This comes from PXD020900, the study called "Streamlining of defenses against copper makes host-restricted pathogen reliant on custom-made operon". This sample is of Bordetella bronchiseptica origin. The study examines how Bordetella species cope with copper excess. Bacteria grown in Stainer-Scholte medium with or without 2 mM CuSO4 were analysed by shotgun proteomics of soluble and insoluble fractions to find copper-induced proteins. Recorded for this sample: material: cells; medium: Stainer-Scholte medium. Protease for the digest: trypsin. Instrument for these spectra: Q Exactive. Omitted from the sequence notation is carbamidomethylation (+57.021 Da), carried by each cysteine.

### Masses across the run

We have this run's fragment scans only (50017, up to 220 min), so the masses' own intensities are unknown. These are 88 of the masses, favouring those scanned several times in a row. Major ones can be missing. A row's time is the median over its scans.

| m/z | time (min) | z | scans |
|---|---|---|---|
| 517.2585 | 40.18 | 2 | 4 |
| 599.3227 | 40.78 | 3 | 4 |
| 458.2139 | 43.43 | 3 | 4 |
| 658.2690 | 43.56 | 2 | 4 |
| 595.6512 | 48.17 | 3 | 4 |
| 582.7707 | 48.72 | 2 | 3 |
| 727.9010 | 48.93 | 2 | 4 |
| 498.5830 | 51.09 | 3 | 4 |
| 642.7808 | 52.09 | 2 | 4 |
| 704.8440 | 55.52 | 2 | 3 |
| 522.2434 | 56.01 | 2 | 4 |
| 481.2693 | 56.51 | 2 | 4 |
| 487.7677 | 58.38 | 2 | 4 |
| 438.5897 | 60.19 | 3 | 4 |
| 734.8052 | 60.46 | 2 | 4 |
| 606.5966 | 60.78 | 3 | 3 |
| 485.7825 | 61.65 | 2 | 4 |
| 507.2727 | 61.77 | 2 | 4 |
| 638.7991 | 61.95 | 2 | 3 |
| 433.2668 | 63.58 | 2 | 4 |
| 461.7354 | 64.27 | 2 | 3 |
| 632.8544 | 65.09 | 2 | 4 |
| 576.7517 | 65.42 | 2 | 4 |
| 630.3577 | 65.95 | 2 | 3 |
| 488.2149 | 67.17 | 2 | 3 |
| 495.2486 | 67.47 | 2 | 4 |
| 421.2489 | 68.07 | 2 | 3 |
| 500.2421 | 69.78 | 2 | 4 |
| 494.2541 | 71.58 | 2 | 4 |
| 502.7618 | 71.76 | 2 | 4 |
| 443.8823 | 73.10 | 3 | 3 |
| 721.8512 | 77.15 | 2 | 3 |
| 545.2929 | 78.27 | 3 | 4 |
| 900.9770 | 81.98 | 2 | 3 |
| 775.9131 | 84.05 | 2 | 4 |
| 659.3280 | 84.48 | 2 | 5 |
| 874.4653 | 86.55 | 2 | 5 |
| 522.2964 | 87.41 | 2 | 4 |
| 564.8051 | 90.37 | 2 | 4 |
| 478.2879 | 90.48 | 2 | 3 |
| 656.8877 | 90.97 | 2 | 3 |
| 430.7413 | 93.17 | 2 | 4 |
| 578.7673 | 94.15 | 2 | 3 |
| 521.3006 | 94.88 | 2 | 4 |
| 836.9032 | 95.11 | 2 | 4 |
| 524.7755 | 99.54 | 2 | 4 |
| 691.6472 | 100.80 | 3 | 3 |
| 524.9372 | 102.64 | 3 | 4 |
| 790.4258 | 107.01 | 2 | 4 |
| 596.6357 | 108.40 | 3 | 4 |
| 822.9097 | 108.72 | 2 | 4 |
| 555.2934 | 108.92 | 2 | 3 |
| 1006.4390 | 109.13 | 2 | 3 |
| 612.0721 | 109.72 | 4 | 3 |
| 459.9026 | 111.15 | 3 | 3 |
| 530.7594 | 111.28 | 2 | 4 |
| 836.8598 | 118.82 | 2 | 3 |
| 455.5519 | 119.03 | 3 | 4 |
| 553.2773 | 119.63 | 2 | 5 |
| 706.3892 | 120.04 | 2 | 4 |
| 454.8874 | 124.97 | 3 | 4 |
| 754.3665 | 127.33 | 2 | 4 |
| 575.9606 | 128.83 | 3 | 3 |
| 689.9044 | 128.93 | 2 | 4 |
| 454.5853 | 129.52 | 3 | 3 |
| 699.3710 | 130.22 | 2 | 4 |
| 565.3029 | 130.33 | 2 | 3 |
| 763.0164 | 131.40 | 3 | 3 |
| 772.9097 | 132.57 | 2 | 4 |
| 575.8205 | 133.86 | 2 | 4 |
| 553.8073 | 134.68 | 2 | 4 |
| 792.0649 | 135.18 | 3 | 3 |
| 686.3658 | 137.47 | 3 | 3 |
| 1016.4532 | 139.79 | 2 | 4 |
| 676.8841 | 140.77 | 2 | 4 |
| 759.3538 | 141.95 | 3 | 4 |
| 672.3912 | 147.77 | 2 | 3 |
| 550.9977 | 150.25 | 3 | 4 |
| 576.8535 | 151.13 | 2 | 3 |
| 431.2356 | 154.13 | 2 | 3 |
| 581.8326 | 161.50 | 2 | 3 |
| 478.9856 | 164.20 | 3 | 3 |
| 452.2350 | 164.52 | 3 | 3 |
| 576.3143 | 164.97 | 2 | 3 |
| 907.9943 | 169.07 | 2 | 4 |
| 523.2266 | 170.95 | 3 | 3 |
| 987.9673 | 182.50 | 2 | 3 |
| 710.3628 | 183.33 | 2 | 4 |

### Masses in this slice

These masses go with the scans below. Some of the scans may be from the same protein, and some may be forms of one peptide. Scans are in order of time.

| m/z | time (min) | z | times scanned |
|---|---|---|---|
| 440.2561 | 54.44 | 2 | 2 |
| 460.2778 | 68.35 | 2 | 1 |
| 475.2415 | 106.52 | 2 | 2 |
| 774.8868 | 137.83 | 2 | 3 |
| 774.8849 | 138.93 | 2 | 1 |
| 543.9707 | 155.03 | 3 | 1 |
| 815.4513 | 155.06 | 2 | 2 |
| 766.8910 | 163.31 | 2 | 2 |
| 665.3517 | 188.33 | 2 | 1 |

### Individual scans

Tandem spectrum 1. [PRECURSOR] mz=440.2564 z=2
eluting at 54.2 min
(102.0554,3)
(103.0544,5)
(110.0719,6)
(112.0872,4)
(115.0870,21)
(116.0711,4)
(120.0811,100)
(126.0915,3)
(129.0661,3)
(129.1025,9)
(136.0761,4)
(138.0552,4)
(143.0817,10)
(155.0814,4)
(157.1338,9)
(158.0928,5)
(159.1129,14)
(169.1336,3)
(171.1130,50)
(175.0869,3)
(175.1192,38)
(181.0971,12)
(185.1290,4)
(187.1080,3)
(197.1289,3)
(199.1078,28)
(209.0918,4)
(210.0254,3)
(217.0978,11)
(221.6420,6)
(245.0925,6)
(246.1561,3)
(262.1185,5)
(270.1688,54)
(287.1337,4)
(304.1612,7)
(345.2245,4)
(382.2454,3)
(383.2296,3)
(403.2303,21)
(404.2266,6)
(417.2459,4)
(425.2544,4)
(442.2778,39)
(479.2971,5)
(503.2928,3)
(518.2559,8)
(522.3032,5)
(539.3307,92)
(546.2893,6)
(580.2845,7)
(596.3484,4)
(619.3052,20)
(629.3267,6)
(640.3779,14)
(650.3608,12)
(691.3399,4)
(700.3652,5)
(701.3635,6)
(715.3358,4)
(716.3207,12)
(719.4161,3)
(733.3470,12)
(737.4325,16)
Labelled peaks: 175.1192 -> y1 +R; 246.1561 -> y2 +A; 345.2245 -> y3 +V; 442.2778 -> y4 +P; 221.6420 -> y4++; 539.3307 -> y5 +P; 270.1688 -> y5++; 640.3779 -> y6 +T; 737.4325 -> y7 +P; 143.0817 -> b2 +AA; 158.0928 -> y1-NH3; 425.2544 -> y4-NH3; 522.3032 -> y5-NH3; 719.4161 -> y7-H2O; 115.0870 -> a2; 169.1336 -> int. PV-CO; 171.1130 -> int. VA; 181.0971 -> int. PT-H2O; 197.1289 -> int. PV; 199.1078 -> int. PT; 112.0872 -> imm R-NH3
Proposed sequence: AAPTPPVAR - near certain, 99%
From: DNA gyrase subunit A (gyrA, A0ABR4RD27)
Looks chimeric with: FNTDVER (2+, m/z 440.71): 262.1185 -> b2; 304.1612 -> y2; 403.2303 -> y3; 518.2559 -> y4; 619.3052 -> y5; 733.3470 -> y6

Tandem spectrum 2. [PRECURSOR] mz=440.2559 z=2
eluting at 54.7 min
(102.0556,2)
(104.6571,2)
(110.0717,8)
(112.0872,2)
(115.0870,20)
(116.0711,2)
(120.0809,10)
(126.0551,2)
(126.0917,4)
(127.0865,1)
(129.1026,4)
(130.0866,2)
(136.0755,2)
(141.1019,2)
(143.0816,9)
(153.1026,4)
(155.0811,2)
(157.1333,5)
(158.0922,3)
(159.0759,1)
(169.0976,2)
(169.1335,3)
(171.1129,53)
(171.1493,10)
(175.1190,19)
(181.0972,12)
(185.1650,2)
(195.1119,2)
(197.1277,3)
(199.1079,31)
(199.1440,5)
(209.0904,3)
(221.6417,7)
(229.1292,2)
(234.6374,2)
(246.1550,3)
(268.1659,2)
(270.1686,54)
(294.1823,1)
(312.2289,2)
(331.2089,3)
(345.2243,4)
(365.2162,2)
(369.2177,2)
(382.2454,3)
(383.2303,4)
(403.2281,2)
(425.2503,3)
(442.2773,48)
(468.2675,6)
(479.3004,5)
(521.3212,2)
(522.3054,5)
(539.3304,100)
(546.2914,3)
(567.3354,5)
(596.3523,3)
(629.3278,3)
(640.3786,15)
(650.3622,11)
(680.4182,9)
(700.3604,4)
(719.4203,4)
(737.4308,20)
Same precursor as scan 1. Shared peaks include scan 1's y2, y3, y4, y4++, y5, y5++, y6 and y7.
Labelled peaks: 175.1190 -> y1 +R; 246.1550 -> y2 +A; 345.2243 -> y3 +V; 442.2773 -> y4 +P; 221.6417 -> y4++; 539.3304 -> y5 +P; 270.1686 -> y5++; 640.3786 -> y6 +T; 737.4308 -> y7 +P; 369.2177 -> y7++; 143.0816 -> b2 +AA; 158.0922 -> y1-NH3; 229.1292 -> y2-NH3; 425.2503 -> y4-NH3; 522.3054 -> y5-NH3; 719.4203 -> y7-H2O; 115.0870 -> a2; 141.1019 -> int. AP-CO; 169.0976 -> int. AP; 169.1335 -> int. PV-CO; 171.1129 -> int. VA; 181.0972 -> int. PT-H2O; 195.1119 -> int. PP; 197.1277 -> int. PV; 199.1079 -> int. PT; 268.1659 -> int. PVA; 294.1823 -> int. PPV; 365.2162 -> int. PPVA; 112.0872 -> imm R-NH3
Proposed sequence: AAPTPPVAR - near certain, 99%
From: DNA gyrase subunit A (gyrA, A0ABR4RD27)

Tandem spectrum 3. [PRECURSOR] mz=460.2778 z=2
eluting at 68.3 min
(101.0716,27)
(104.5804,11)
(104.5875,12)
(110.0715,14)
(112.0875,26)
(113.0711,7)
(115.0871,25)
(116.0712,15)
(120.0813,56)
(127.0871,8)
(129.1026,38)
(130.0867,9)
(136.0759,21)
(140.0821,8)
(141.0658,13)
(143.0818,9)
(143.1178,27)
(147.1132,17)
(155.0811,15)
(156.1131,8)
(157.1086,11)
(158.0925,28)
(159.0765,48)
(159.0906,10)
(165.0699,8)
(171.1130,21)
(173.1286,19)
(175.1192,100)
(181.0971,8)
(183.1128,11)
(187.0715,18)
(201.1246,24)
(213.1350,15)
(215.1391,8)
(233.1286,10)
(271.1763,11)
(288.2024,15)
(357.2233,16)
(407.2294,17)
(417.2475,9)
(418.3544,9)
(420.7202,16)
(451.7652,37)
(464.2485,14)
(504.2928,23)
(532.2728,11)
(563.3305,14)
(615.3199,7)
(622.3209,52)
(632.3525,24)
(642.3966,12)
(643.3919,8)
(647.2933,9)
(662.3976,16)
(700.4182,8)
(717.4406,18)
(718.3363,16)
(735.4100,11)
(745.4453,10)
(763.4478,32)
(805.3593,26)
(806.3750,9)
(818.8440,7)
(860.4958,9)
Labelled peaks: 175.1192 -> y1 +R; 288.2024 -> y2 +L; 563.3305 -> y4 +FQ; 662.3976 -> y5 +V; 763.4478 -> y6 +T; 357.2233 -> b3 +RTV; 504.2928 -> b4 +F; 632.3525 -> b5 +Q; 157.1086 -> y1-H2O; 158.0925 -> y1-NH3; 271.1763 -> y2-NH3; 615.3199 -> b5-NH3; 451.7652 -> p-NH3++; 101.0716 -> imm Q; 112.0875 -> imm R-NH3; 120.0813 -> imm F
Proposed sequence: RTVFQLR - near certain, 99%
From: DNA gyrase subunit A (gyrA, A0ABR4RD27)

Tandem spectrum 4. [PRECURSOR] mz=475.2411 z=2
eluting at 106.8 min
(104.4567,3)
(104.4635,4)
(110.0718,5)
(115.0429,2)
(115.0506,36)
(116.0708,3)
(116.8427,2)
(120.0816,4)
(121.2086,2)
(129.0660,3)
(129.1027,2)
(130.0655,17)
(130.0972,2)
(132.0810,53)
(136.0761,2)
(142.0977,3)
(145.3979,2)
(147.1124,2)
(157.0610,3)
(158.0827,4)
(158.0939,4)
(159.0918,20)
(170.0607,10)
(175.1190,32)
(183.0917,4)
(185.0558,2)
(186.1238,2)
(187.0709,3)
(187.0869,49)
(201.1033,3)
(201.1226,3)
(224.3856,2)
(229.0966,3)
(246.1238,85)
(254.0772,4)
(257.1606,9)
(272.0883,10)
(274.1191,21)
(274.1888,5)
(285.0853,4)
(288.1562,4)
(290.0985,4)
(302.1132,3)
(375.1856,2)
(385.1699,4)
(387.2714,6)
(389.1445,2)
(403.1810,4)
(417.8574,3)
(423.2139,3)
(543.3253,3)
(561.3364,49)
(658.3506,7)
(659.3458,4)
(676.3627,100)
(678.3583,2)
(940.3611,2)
Labelled peaks: 175.1190 -> y1 +R; 274.1888 -> y2 +V; 387.2714 -> y3 +L; 561.3364 -> y5 +SS; 676.3627 -> y6 +D; 274.1191 -> b2 +SW; 389.1445 -> b3 +D; 158.0939 -> y1-NH3; 257.1606 -> y2-NH3; 543.3253 -> y5-H2O; 658.3506 -> y6-H2O; 423.2139 -> y7-NH3++; 246.1238 -> a2; 201.1226 -> int. SL; 272.0883 -> int. DSS-H2O; 288.1562 -> int. SSL; 290.0985 -> int. DSS; 302.1132 -> int. WD; 403.1810 -> int. DSSL; 159.0918 -> imm W
Proposed sequence: SWDSSLVR - near certain, 99%
From: DNA gyrase subunit A (gyrA, A0ABR4RD27)

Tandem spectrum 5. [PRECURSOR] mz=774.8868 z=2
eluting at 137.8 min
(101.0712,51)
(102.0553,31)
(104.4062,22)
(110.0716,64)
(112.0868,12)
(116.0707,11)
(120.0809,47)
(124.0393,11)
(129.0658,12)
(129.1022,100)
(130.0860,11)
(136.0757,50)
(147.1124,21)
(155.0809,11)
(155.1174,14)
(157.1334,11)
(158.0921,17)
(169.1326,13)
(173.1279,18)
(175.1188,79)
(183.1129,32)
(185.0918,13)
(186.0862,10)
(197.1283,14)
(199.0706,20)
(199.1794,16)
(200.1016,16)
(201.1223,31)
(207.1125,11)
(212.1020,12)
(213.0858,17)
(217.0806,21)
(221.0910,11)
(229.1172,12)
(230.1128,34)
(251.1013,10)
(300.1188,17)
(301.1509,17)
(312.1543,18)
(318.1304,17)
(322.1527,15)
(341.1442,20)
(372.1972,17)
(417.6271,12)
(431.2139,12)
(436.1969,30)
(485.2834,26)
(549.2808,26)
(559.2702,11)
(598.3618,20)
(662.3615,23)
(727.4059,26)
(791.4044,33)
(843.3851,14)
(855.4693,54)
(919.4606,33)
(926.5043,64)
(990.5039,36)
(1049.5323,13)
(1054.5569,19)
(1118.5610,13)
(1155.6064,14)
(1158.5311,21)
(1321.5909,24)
Labelled peaks: 175.1188 -> y1 +R; 322.1527 -> y2 +M[Oxidation]; 436.1969 -> y3 +N; 549.2808 -> y4 +L; 662.3615 -> y5 +I; 791.4044 -> y6 +E; 919.4606 -> y7 +Q; 990.5039 -> y8 +A; 1118.5610 -> y9 +Q; 201.1223 -> b2 +LS; 431.2139 -> b4 +ET; 559.2702 -> b5 +Q; 158.0921 -> y1-NH3; 372.1972 -> y3-CH4SO; 485.2834 -> y4-CH4SO; 598.3618 -> y5-CH4SO; 727.4059 -> y6-CH4SO; 855.4693 -> y7-CH4SO; 926.5043 -> y8-CH4SO; 1054.5569 -> y9-CH4SO; 1155.6064 -> y10-CH4SO; 183.1129 -> b2-H2O; 312.1543 -> b3-H2O; 173.1279 -> a2; 300.1188 -> int. SET-H2O; 301.1509 -> int. TQA; 318.1304 -> int. SET; 101.0712 -> imm Q; 102.0553 -> imm E; 112.0868 -> imm R-NH3
Proposed sequence: LSETQAQEILNM[Oxidation]R - near certain, 99%
From: DNA gyrase subunit A (gyrA, A0ABR4RD27)

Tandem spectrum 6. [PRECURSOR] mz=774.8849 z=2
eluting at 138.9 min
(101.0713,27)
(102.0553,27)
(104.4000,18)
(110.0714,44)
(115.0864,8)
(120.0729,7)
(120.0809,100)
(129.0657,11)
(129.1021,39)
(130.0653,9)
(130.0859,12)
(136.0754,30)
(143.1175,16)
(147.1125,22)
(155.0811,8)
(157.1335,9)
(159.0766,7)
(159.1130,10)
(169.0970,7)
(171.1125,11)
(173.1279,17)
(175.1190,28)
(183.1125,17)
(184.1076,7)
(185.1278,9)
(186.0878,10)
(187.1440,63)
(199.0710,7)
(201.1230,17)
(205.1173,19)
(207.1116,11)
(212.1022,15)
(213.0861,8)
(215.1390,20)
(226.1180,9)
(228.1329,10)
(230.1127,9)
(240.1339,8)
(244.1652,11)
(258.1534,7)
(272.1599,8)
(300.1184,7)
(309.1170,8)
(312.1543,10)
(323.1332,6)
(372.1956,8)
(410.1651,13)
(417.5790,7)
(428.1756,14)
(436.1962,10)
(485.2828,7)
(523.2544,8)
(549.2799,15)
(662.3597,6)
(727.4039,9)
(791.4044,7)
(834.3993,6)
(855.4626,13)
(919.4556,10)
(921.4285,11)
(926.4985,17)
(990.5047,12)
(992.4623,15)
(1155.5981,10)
The same precursor as scan 5. The peaks in common include scan 5's b2, y1, y3, y4, y5, y6, y7 and y8.
Labelled peaks: 175.1190 -> y1 +R; 436.1962 -> y3 +NM[Oxidation]; 549.2799 -> y4 +L; 662.3597 -> y5 +I; 791.4044 -> y6 +E; 919.4556 -> y7 +Q; 990.5047 -> y8 +A; 201.1230 -> b2 +LS; 258.1534 -> y2-CH4SO; 372.1956 -> y3-CH4SO; 485.2828 -> y4-CH4SO; 727.4039 -> y6-CH4SO; 855.4626 -> y7-CH4SO; 926.4985 -> y8-CH4SO; 183.1125 -> b2-H2O; 312.1543 -> b3-H2O; 173.1279 -> a2; 101.0713 -> imm Q; 102.0553 -> imm E
Proposed sequence: LSETQAQEILNM[Oxidation]R - near certain, 99%
From: DNA gyrase subunit A (gyrA, A0ABR4RD27)

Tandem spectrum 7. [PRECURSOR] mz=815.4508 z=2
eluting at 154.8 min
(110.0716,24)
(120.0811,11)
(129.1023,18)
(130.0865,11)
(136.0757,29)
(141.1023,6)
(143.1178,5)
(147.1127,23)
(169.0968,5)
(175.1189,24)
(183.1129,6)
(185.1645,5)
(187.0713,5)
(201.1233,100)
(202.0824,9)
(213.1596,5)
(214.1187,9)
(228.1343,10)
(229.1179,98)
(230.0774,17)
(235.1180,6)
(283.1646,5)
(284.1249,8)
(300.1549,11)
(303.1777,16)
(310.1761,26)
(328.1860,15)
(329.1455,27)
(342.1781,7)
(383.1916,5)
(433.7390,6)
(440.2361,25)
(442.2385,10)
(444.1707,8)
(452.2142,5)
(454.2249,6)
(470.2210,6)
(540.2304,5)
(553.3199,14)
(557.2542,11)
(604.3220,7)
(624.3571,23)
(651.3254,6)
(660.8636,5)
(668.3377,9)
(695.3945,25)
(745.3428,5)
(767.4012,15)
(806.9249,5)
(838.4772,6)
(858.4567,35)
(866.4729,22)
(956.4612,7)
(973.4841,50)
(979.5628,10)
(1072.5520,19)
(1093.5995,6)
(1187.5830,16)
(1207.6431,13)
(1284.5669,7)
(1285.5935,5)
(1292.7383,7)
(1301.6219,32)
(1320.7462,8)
Labelled peaks: 147.1127 -> y1 +K; 310.1761 -> y2 +Y; 442.2385 -> b4; 668.3377 -> b6 +PE; 767.4012 -> b7 +V; 866.4729 -> b8 +V; 433.7390 -> b8++; 979.5628 -> b9 +L; 1093.5995 -> b10 +N; 1207.6431 -> b11 +N; 604.3220 -> b11++; 1320.7462 -> b12 +L; 660.8636 -> b12++; 129.1023 -> y1-H2O; 130.0865 -> y1-NH3; 838.4772 -> a8; 1292.7383 -> a12; 806.9249 -> p-NH3++; 342.1781 -> int. LNN; 383.1916 -> int. GEVP; 136.0757 -> imm Y
Proposed sequence: RGEVPEVVLNNLYK - near certain, 99%
From: DNA gyrase subunit A (gyrA, A0ABR4RD27)
Looks chimeric with: DLVNDVDYAALHQR (2+, m/z 814.90): 175.1189 -> y1; 229.1179 -> b2; 303.1777 -> y2; 328.1860 -> b3; 440.2361 -> y3; 553.3199 -> y4; 557.2542 -> b5; 624.3571 -> y5; 695.3945 -> y6; 858.4567 -> y7; 973.4841 -> y8; 1072.5520 -> y9; 1187.5830 -> y10; 1301.6219 -> y11

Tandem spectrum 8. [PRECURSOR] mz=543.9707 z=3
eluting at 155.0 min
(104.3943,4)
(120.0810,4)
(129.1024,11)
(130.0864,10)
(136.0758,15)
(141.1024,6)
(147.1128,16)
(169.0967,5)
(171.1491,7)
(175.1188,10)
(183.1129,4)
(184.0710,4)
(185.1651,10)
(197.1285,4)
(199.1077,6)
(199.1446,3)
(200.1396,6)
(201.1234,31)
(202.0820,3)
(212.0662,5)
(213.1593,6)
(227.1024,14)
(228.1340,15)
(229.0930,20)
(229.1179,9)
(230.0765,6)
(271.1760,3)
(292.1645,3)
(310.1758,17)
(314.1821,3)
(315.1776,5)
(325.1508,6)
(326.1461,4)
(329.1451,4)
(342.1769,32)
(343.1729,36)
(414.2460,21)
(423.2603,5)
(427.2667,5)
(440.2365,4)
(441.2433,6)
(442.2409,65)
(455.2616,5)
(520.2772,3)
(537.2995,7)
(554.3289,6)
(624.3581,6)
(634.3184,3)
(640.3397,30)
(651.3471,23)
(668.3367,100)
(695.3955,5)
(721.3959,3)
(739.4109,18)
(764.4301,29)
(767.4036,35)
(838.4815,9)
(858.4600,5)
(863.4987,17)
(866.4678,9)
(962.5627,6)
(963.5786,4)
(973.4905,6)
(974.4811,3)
The same neutral mass as scan 7, at another charge and at about the same time. Recurring here: that scan's b4, b6, b7, b8, y1 and y2.
Labelled peaks: 147.1128 -> y1 +K; 310.1758 -> y2 +Y; 423.2603 -> y3 +L; 537.2995 -> y4 +N; 651.3471 -> y5 +N; 764.4301 -> y6 +L; 863.4987 -> y7 +V; 962.5627 -> y8 +V; 343.1729 -> b3 +RGE; 442.2409 -> b4 +V; 668.3367 -> b6 +PE; 767.4036 -> b7 +V; 866.4678 -> b8 +V; 129.1024 -> y1-H2O; 130.0864 -> y1-NH3; 292.1645 -> y2-H2O; 520.2772 -> y4-NH3; 634.3184 -> y5-NH3; 326.1461 -> b3-NH3; 315.1776 -> a3; 414.2460 -> a4; 640.3397 -> a6; 739.4109 -> a7; 838.4815 -> a8; 171.1491 -> int. VV-CO; 185.1651 -> int. VL-CO; 197.1285 -> int. VP; 199.1077 -> int. PE-CO; 199.1446 -> int. VV; 200.1396 -> int. LN-CO; 213.1593 -> int. VL; 227.1024 -> int. PE; 228.1340 -> int. LN; 229.0930 -> int. NN; 342.1769 -> int. LNN; 441.2433 -> int. VLNN; 455.2616 -> int. LNNL; 136.0758 -> imm Y
Proposed sequence: RGEVPEVVLNNLYK - near certain, 99%
From: DNA gyrase subunit A (gyrA, A0ABR4RD27)
Looks chimeric with: DLVNDVDYAALHQR (3+, m/z 543.61): 175.1188 -> y1; 229.1179 -> b2; 440.2365 -> y3; 624.3581 -> y5; 695.3955 -> y6; 858.4600 -> y7; 973.4905 -> y8

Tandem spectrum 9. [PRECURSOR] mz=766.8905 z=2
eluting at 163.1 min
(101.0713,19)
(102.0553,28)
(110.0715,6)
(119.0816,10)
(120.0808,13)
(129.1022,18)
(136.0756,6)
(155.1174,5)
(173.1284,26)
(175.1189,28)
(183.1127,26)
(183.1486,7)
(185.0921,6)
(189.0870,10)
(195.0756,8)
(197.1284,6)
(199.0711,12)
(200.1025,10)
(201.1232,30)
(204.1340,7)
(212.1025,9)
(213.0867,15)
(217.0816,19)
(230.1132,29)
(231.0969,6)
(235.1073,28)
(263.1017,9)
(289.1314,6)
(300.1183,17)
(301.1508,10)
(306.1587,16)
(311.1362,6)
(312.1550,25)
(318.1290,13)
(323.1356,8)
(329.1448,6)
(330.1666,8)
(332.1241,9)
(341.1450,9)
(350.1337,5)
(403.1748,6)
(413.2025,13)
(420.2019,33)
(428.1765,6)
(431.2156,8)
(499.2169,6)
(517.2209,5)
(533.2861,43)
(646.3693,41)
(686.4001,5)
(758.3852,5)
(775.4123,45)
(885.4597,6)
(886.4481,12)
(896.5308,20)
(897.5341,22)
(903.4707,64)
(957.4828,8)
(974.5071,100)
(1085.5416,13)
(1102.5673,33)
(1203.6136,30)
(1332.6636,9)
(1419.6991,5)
Compared with scan 6, this peptide measures about 15.99 Da lighter. The peaks in common include that scan's b2 and y1. Shifted by that mass: scan 6's y3 to 420.2019, y4 to 533.2861, y5 to 646.3693, y6 to 775.4123, y7 to 903.4707.
Labelled peaks: 175.1189 -> y1 +R; 306.1587 -> y2 +M; 420.2019 -> y3 +N; 533.2861 -> y4 +L; 646.3693 -> y5 +I; 775.4123 -> y6 +E; 903.4707 -> y7 +Q; 974.5071 -> y8 +A; 1102.5673 -> y9 +Q; 1203.6136 -> y10 +T; 1332.6636 -> y11 +E; 1419.6991 -> y12 +S; 201.1232 -> b2 +LS; 330.1666 -> b3 +E; 431.2156 -> b4 +T; 289.1314 -> y2-NH3; 403.1748 -> y3-NH3; 885.4597 -> y7-H2O; 886.4481 -> y7-NH3; 957.4828 -> y8-NH3; 1085.5416 -> y9-NH3; 183.1127 -> b2-H2O; 312.1550 -> b3-H2O; 413.2025 -> b4-H2O; 173.1284 -> a2; 189.0870 -> int. SE-CO; 199.0711 -> int. SE-H2O; 200.1025 -> int. QA; 212.1025 -> int. TQ-H2O; 213.0867 -> int. ET-H2O; 217.0816 -> int. SE; 230.1132 -> int. TQ; 231.0969 -> int. ET; 300.1183 -> int. SET-H2O; 301.1508 -> int. TQA; 311.1362 -> int. AQE-H2O; 318.1290 -> int. SET; 329.1448 -> int. AQE; 101.0713 -> imm Q; 102.0553 -> imm E
Proposed sequence: LSETQAQEILNMR - near certain, 99%
From: DNA gyrase subunit A (gyrA, A0ABR4RD27)

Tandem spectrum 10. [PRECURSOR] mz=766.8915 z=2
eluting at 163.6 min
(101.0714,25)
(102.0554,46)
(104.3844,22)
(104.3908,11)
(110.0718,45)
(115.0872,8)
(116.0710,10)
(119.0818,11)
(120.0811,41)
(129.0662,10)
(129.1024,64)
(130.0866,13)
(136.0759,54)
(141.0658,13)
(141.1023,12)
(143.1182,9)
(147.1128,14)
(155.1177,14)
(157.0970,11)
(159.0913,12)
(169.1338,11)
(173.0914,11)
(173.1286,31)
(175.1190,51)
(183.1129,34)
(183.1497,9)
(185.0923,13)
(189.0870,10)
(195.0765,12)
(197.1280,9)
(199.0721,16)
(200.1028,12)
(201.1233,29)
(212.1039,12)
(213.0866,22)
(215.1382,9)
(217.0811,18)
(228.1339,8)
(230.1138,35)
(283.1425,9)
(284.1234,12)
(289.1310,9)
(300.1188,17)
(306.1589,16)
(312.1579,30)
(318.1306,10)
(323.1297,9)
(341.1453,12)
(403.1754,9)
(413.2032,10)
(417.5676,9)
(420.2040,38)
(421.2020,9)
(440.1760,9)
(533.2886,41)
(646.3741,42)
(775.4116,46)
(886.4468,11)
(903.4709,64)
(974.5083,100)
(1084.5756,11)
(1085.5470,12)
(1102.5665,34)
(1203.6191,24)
The same precursor as scan 9. Recurring here: scan 9's y3, y4, y5, y6, y7, y8, y9 and y10.
Labelled peaks: 175.1190 -> y1 +R; 306.1589 -> y2 +M; 420.2040 -> y3 +N; 533.2886 -> y4 +L; 646.3741 -> y5 +I; 775.4116 -> y6 +E; 903.4709 -> y7 +Q; 974.5083 -> y8 +A; 1102.5665 -> y9 +Q; 1203.6191 -> y10 +T; 201.1233 -> b2 +LS; 289.1310 -> y2-NH3; 403.1754 -> y3-NH3; 886.4468 -> y7-NH3; 1085.5470 -> y9-NH3; 183.1129 -> b2-H2O; 312.1579 -> b3-H2O; 413.2032 -> b4-H2O; 173.1286 -> a2; 189.0870 -> int. SE-CO; 199.0721 -> int. SE-H2O; 200.1028 -> int. QA; 212.1039 -> int. TQ-H2O; 217.0811 -> int. SE; 228.1339 -> int. LN; 230.1138 -> int. TQ; 300.1188 -> int. SET-H2O; 318.1306 -> int. SET; 101.0714 -> imm Q; 102.0554 -> imm E
Proposed sequence: LSETQAQEILNMR - near certain, 99%
From: DNA gyrase subunit A (gyrA, A0ABR4RD27)

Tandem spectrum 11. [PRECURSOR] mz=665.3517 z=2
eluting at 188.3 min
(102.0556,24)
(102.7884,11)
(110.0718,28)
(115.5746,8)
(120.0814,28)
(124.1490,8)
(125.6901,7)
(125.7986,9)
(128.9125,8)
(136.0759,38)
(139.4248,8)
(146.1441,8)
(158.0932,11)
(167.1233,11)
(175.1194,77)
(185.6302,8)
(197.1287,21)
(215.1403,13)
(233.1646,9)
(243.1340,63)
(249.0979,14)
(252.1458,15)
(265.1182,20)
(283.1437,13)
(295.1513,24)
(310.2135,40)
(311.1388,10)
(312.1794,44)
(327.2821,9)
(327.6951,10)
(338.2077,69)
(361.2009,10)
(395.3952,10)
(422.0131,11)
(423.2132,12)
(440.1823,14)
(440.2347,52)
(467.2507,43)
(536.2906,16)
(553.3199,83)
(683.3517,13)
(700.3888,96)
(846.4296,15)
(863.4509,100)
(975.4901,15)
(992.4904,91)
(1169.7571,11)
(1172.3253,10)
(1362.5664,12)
Labelled peaks: 175.1194 -> y1 +R; 312.1794 -> y2 +H; 440.2347 -> y3 +Q; 553.3199 -> y4 +L; 700.3888 -> y5 +F; 863.4509 -> y6 +Y; 992.4904 -> y7 +E; 338.2077 -> b3 +[Gln->pyro-Glu]-QLI; 467.2507 -> b4 +E; 158.0932 -> y1-NH3; 295.1513 -> y2-NH3; 423.2132 -> y3-NH3; 536.2906 -> y4-NH3; 846.4296 -> y6-NH3; 197.1287 -> a2; 310.2135 -> a3; 215.1403 -> int. IE-CO; 243.1340 -> int. IE; 283.1437 -> int. YF-CO; 311.1388 -> int. YF; 440.1823 -> int. EYF; 102.0556 -> imm E; 110.0718 -> imm H; 120.0814 -> imm F; 136.0759 -> imm Y
Proposed sequence: [Gln->pyro-Glu]-QLIEYFLQHR - near certain, 99%
From: DNA gyrase subunit A (gyrA, A0ABR4RD27)

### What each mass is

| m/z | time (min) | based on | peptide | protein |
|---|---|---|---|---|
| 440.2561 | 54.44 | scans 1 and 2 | AAPTPPVAR | gyrA |
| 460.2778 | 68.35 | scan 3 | RTVFQLR | gyrA |
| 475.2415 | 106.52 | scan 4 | SWDSSLVR | gyrA |
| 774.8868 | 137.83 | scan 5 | LSETQAQEILNM[Oxidation]R | gyrA |
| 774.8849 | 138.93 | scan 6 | LSETQAQEILNM[Oxidation]R | gyrA |
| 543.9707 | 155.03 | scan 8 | RGEVPEVVLNNLYK | gyrA |
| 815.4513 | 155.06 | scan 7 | RGEVPEVVLNNLYK | gyrA |
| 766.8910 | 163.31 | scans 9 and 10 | LSETQAQEILNMR | gyrA |
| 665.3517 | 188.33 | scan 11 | [Gln->pyro-Glu]-QLIEYFLQHR | gyrA |

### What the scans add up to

- Scans 1, 2, 3, 4, 5, 6, 7, 8, 9, 10 and 11: 6 peptides of DNA gyrase subunit A (gyrA, A0ABR4RD27). These scans cover residues 309-322, 349-358, 365-371, 399-407, 414-421 and 457-469 of its 897 residues.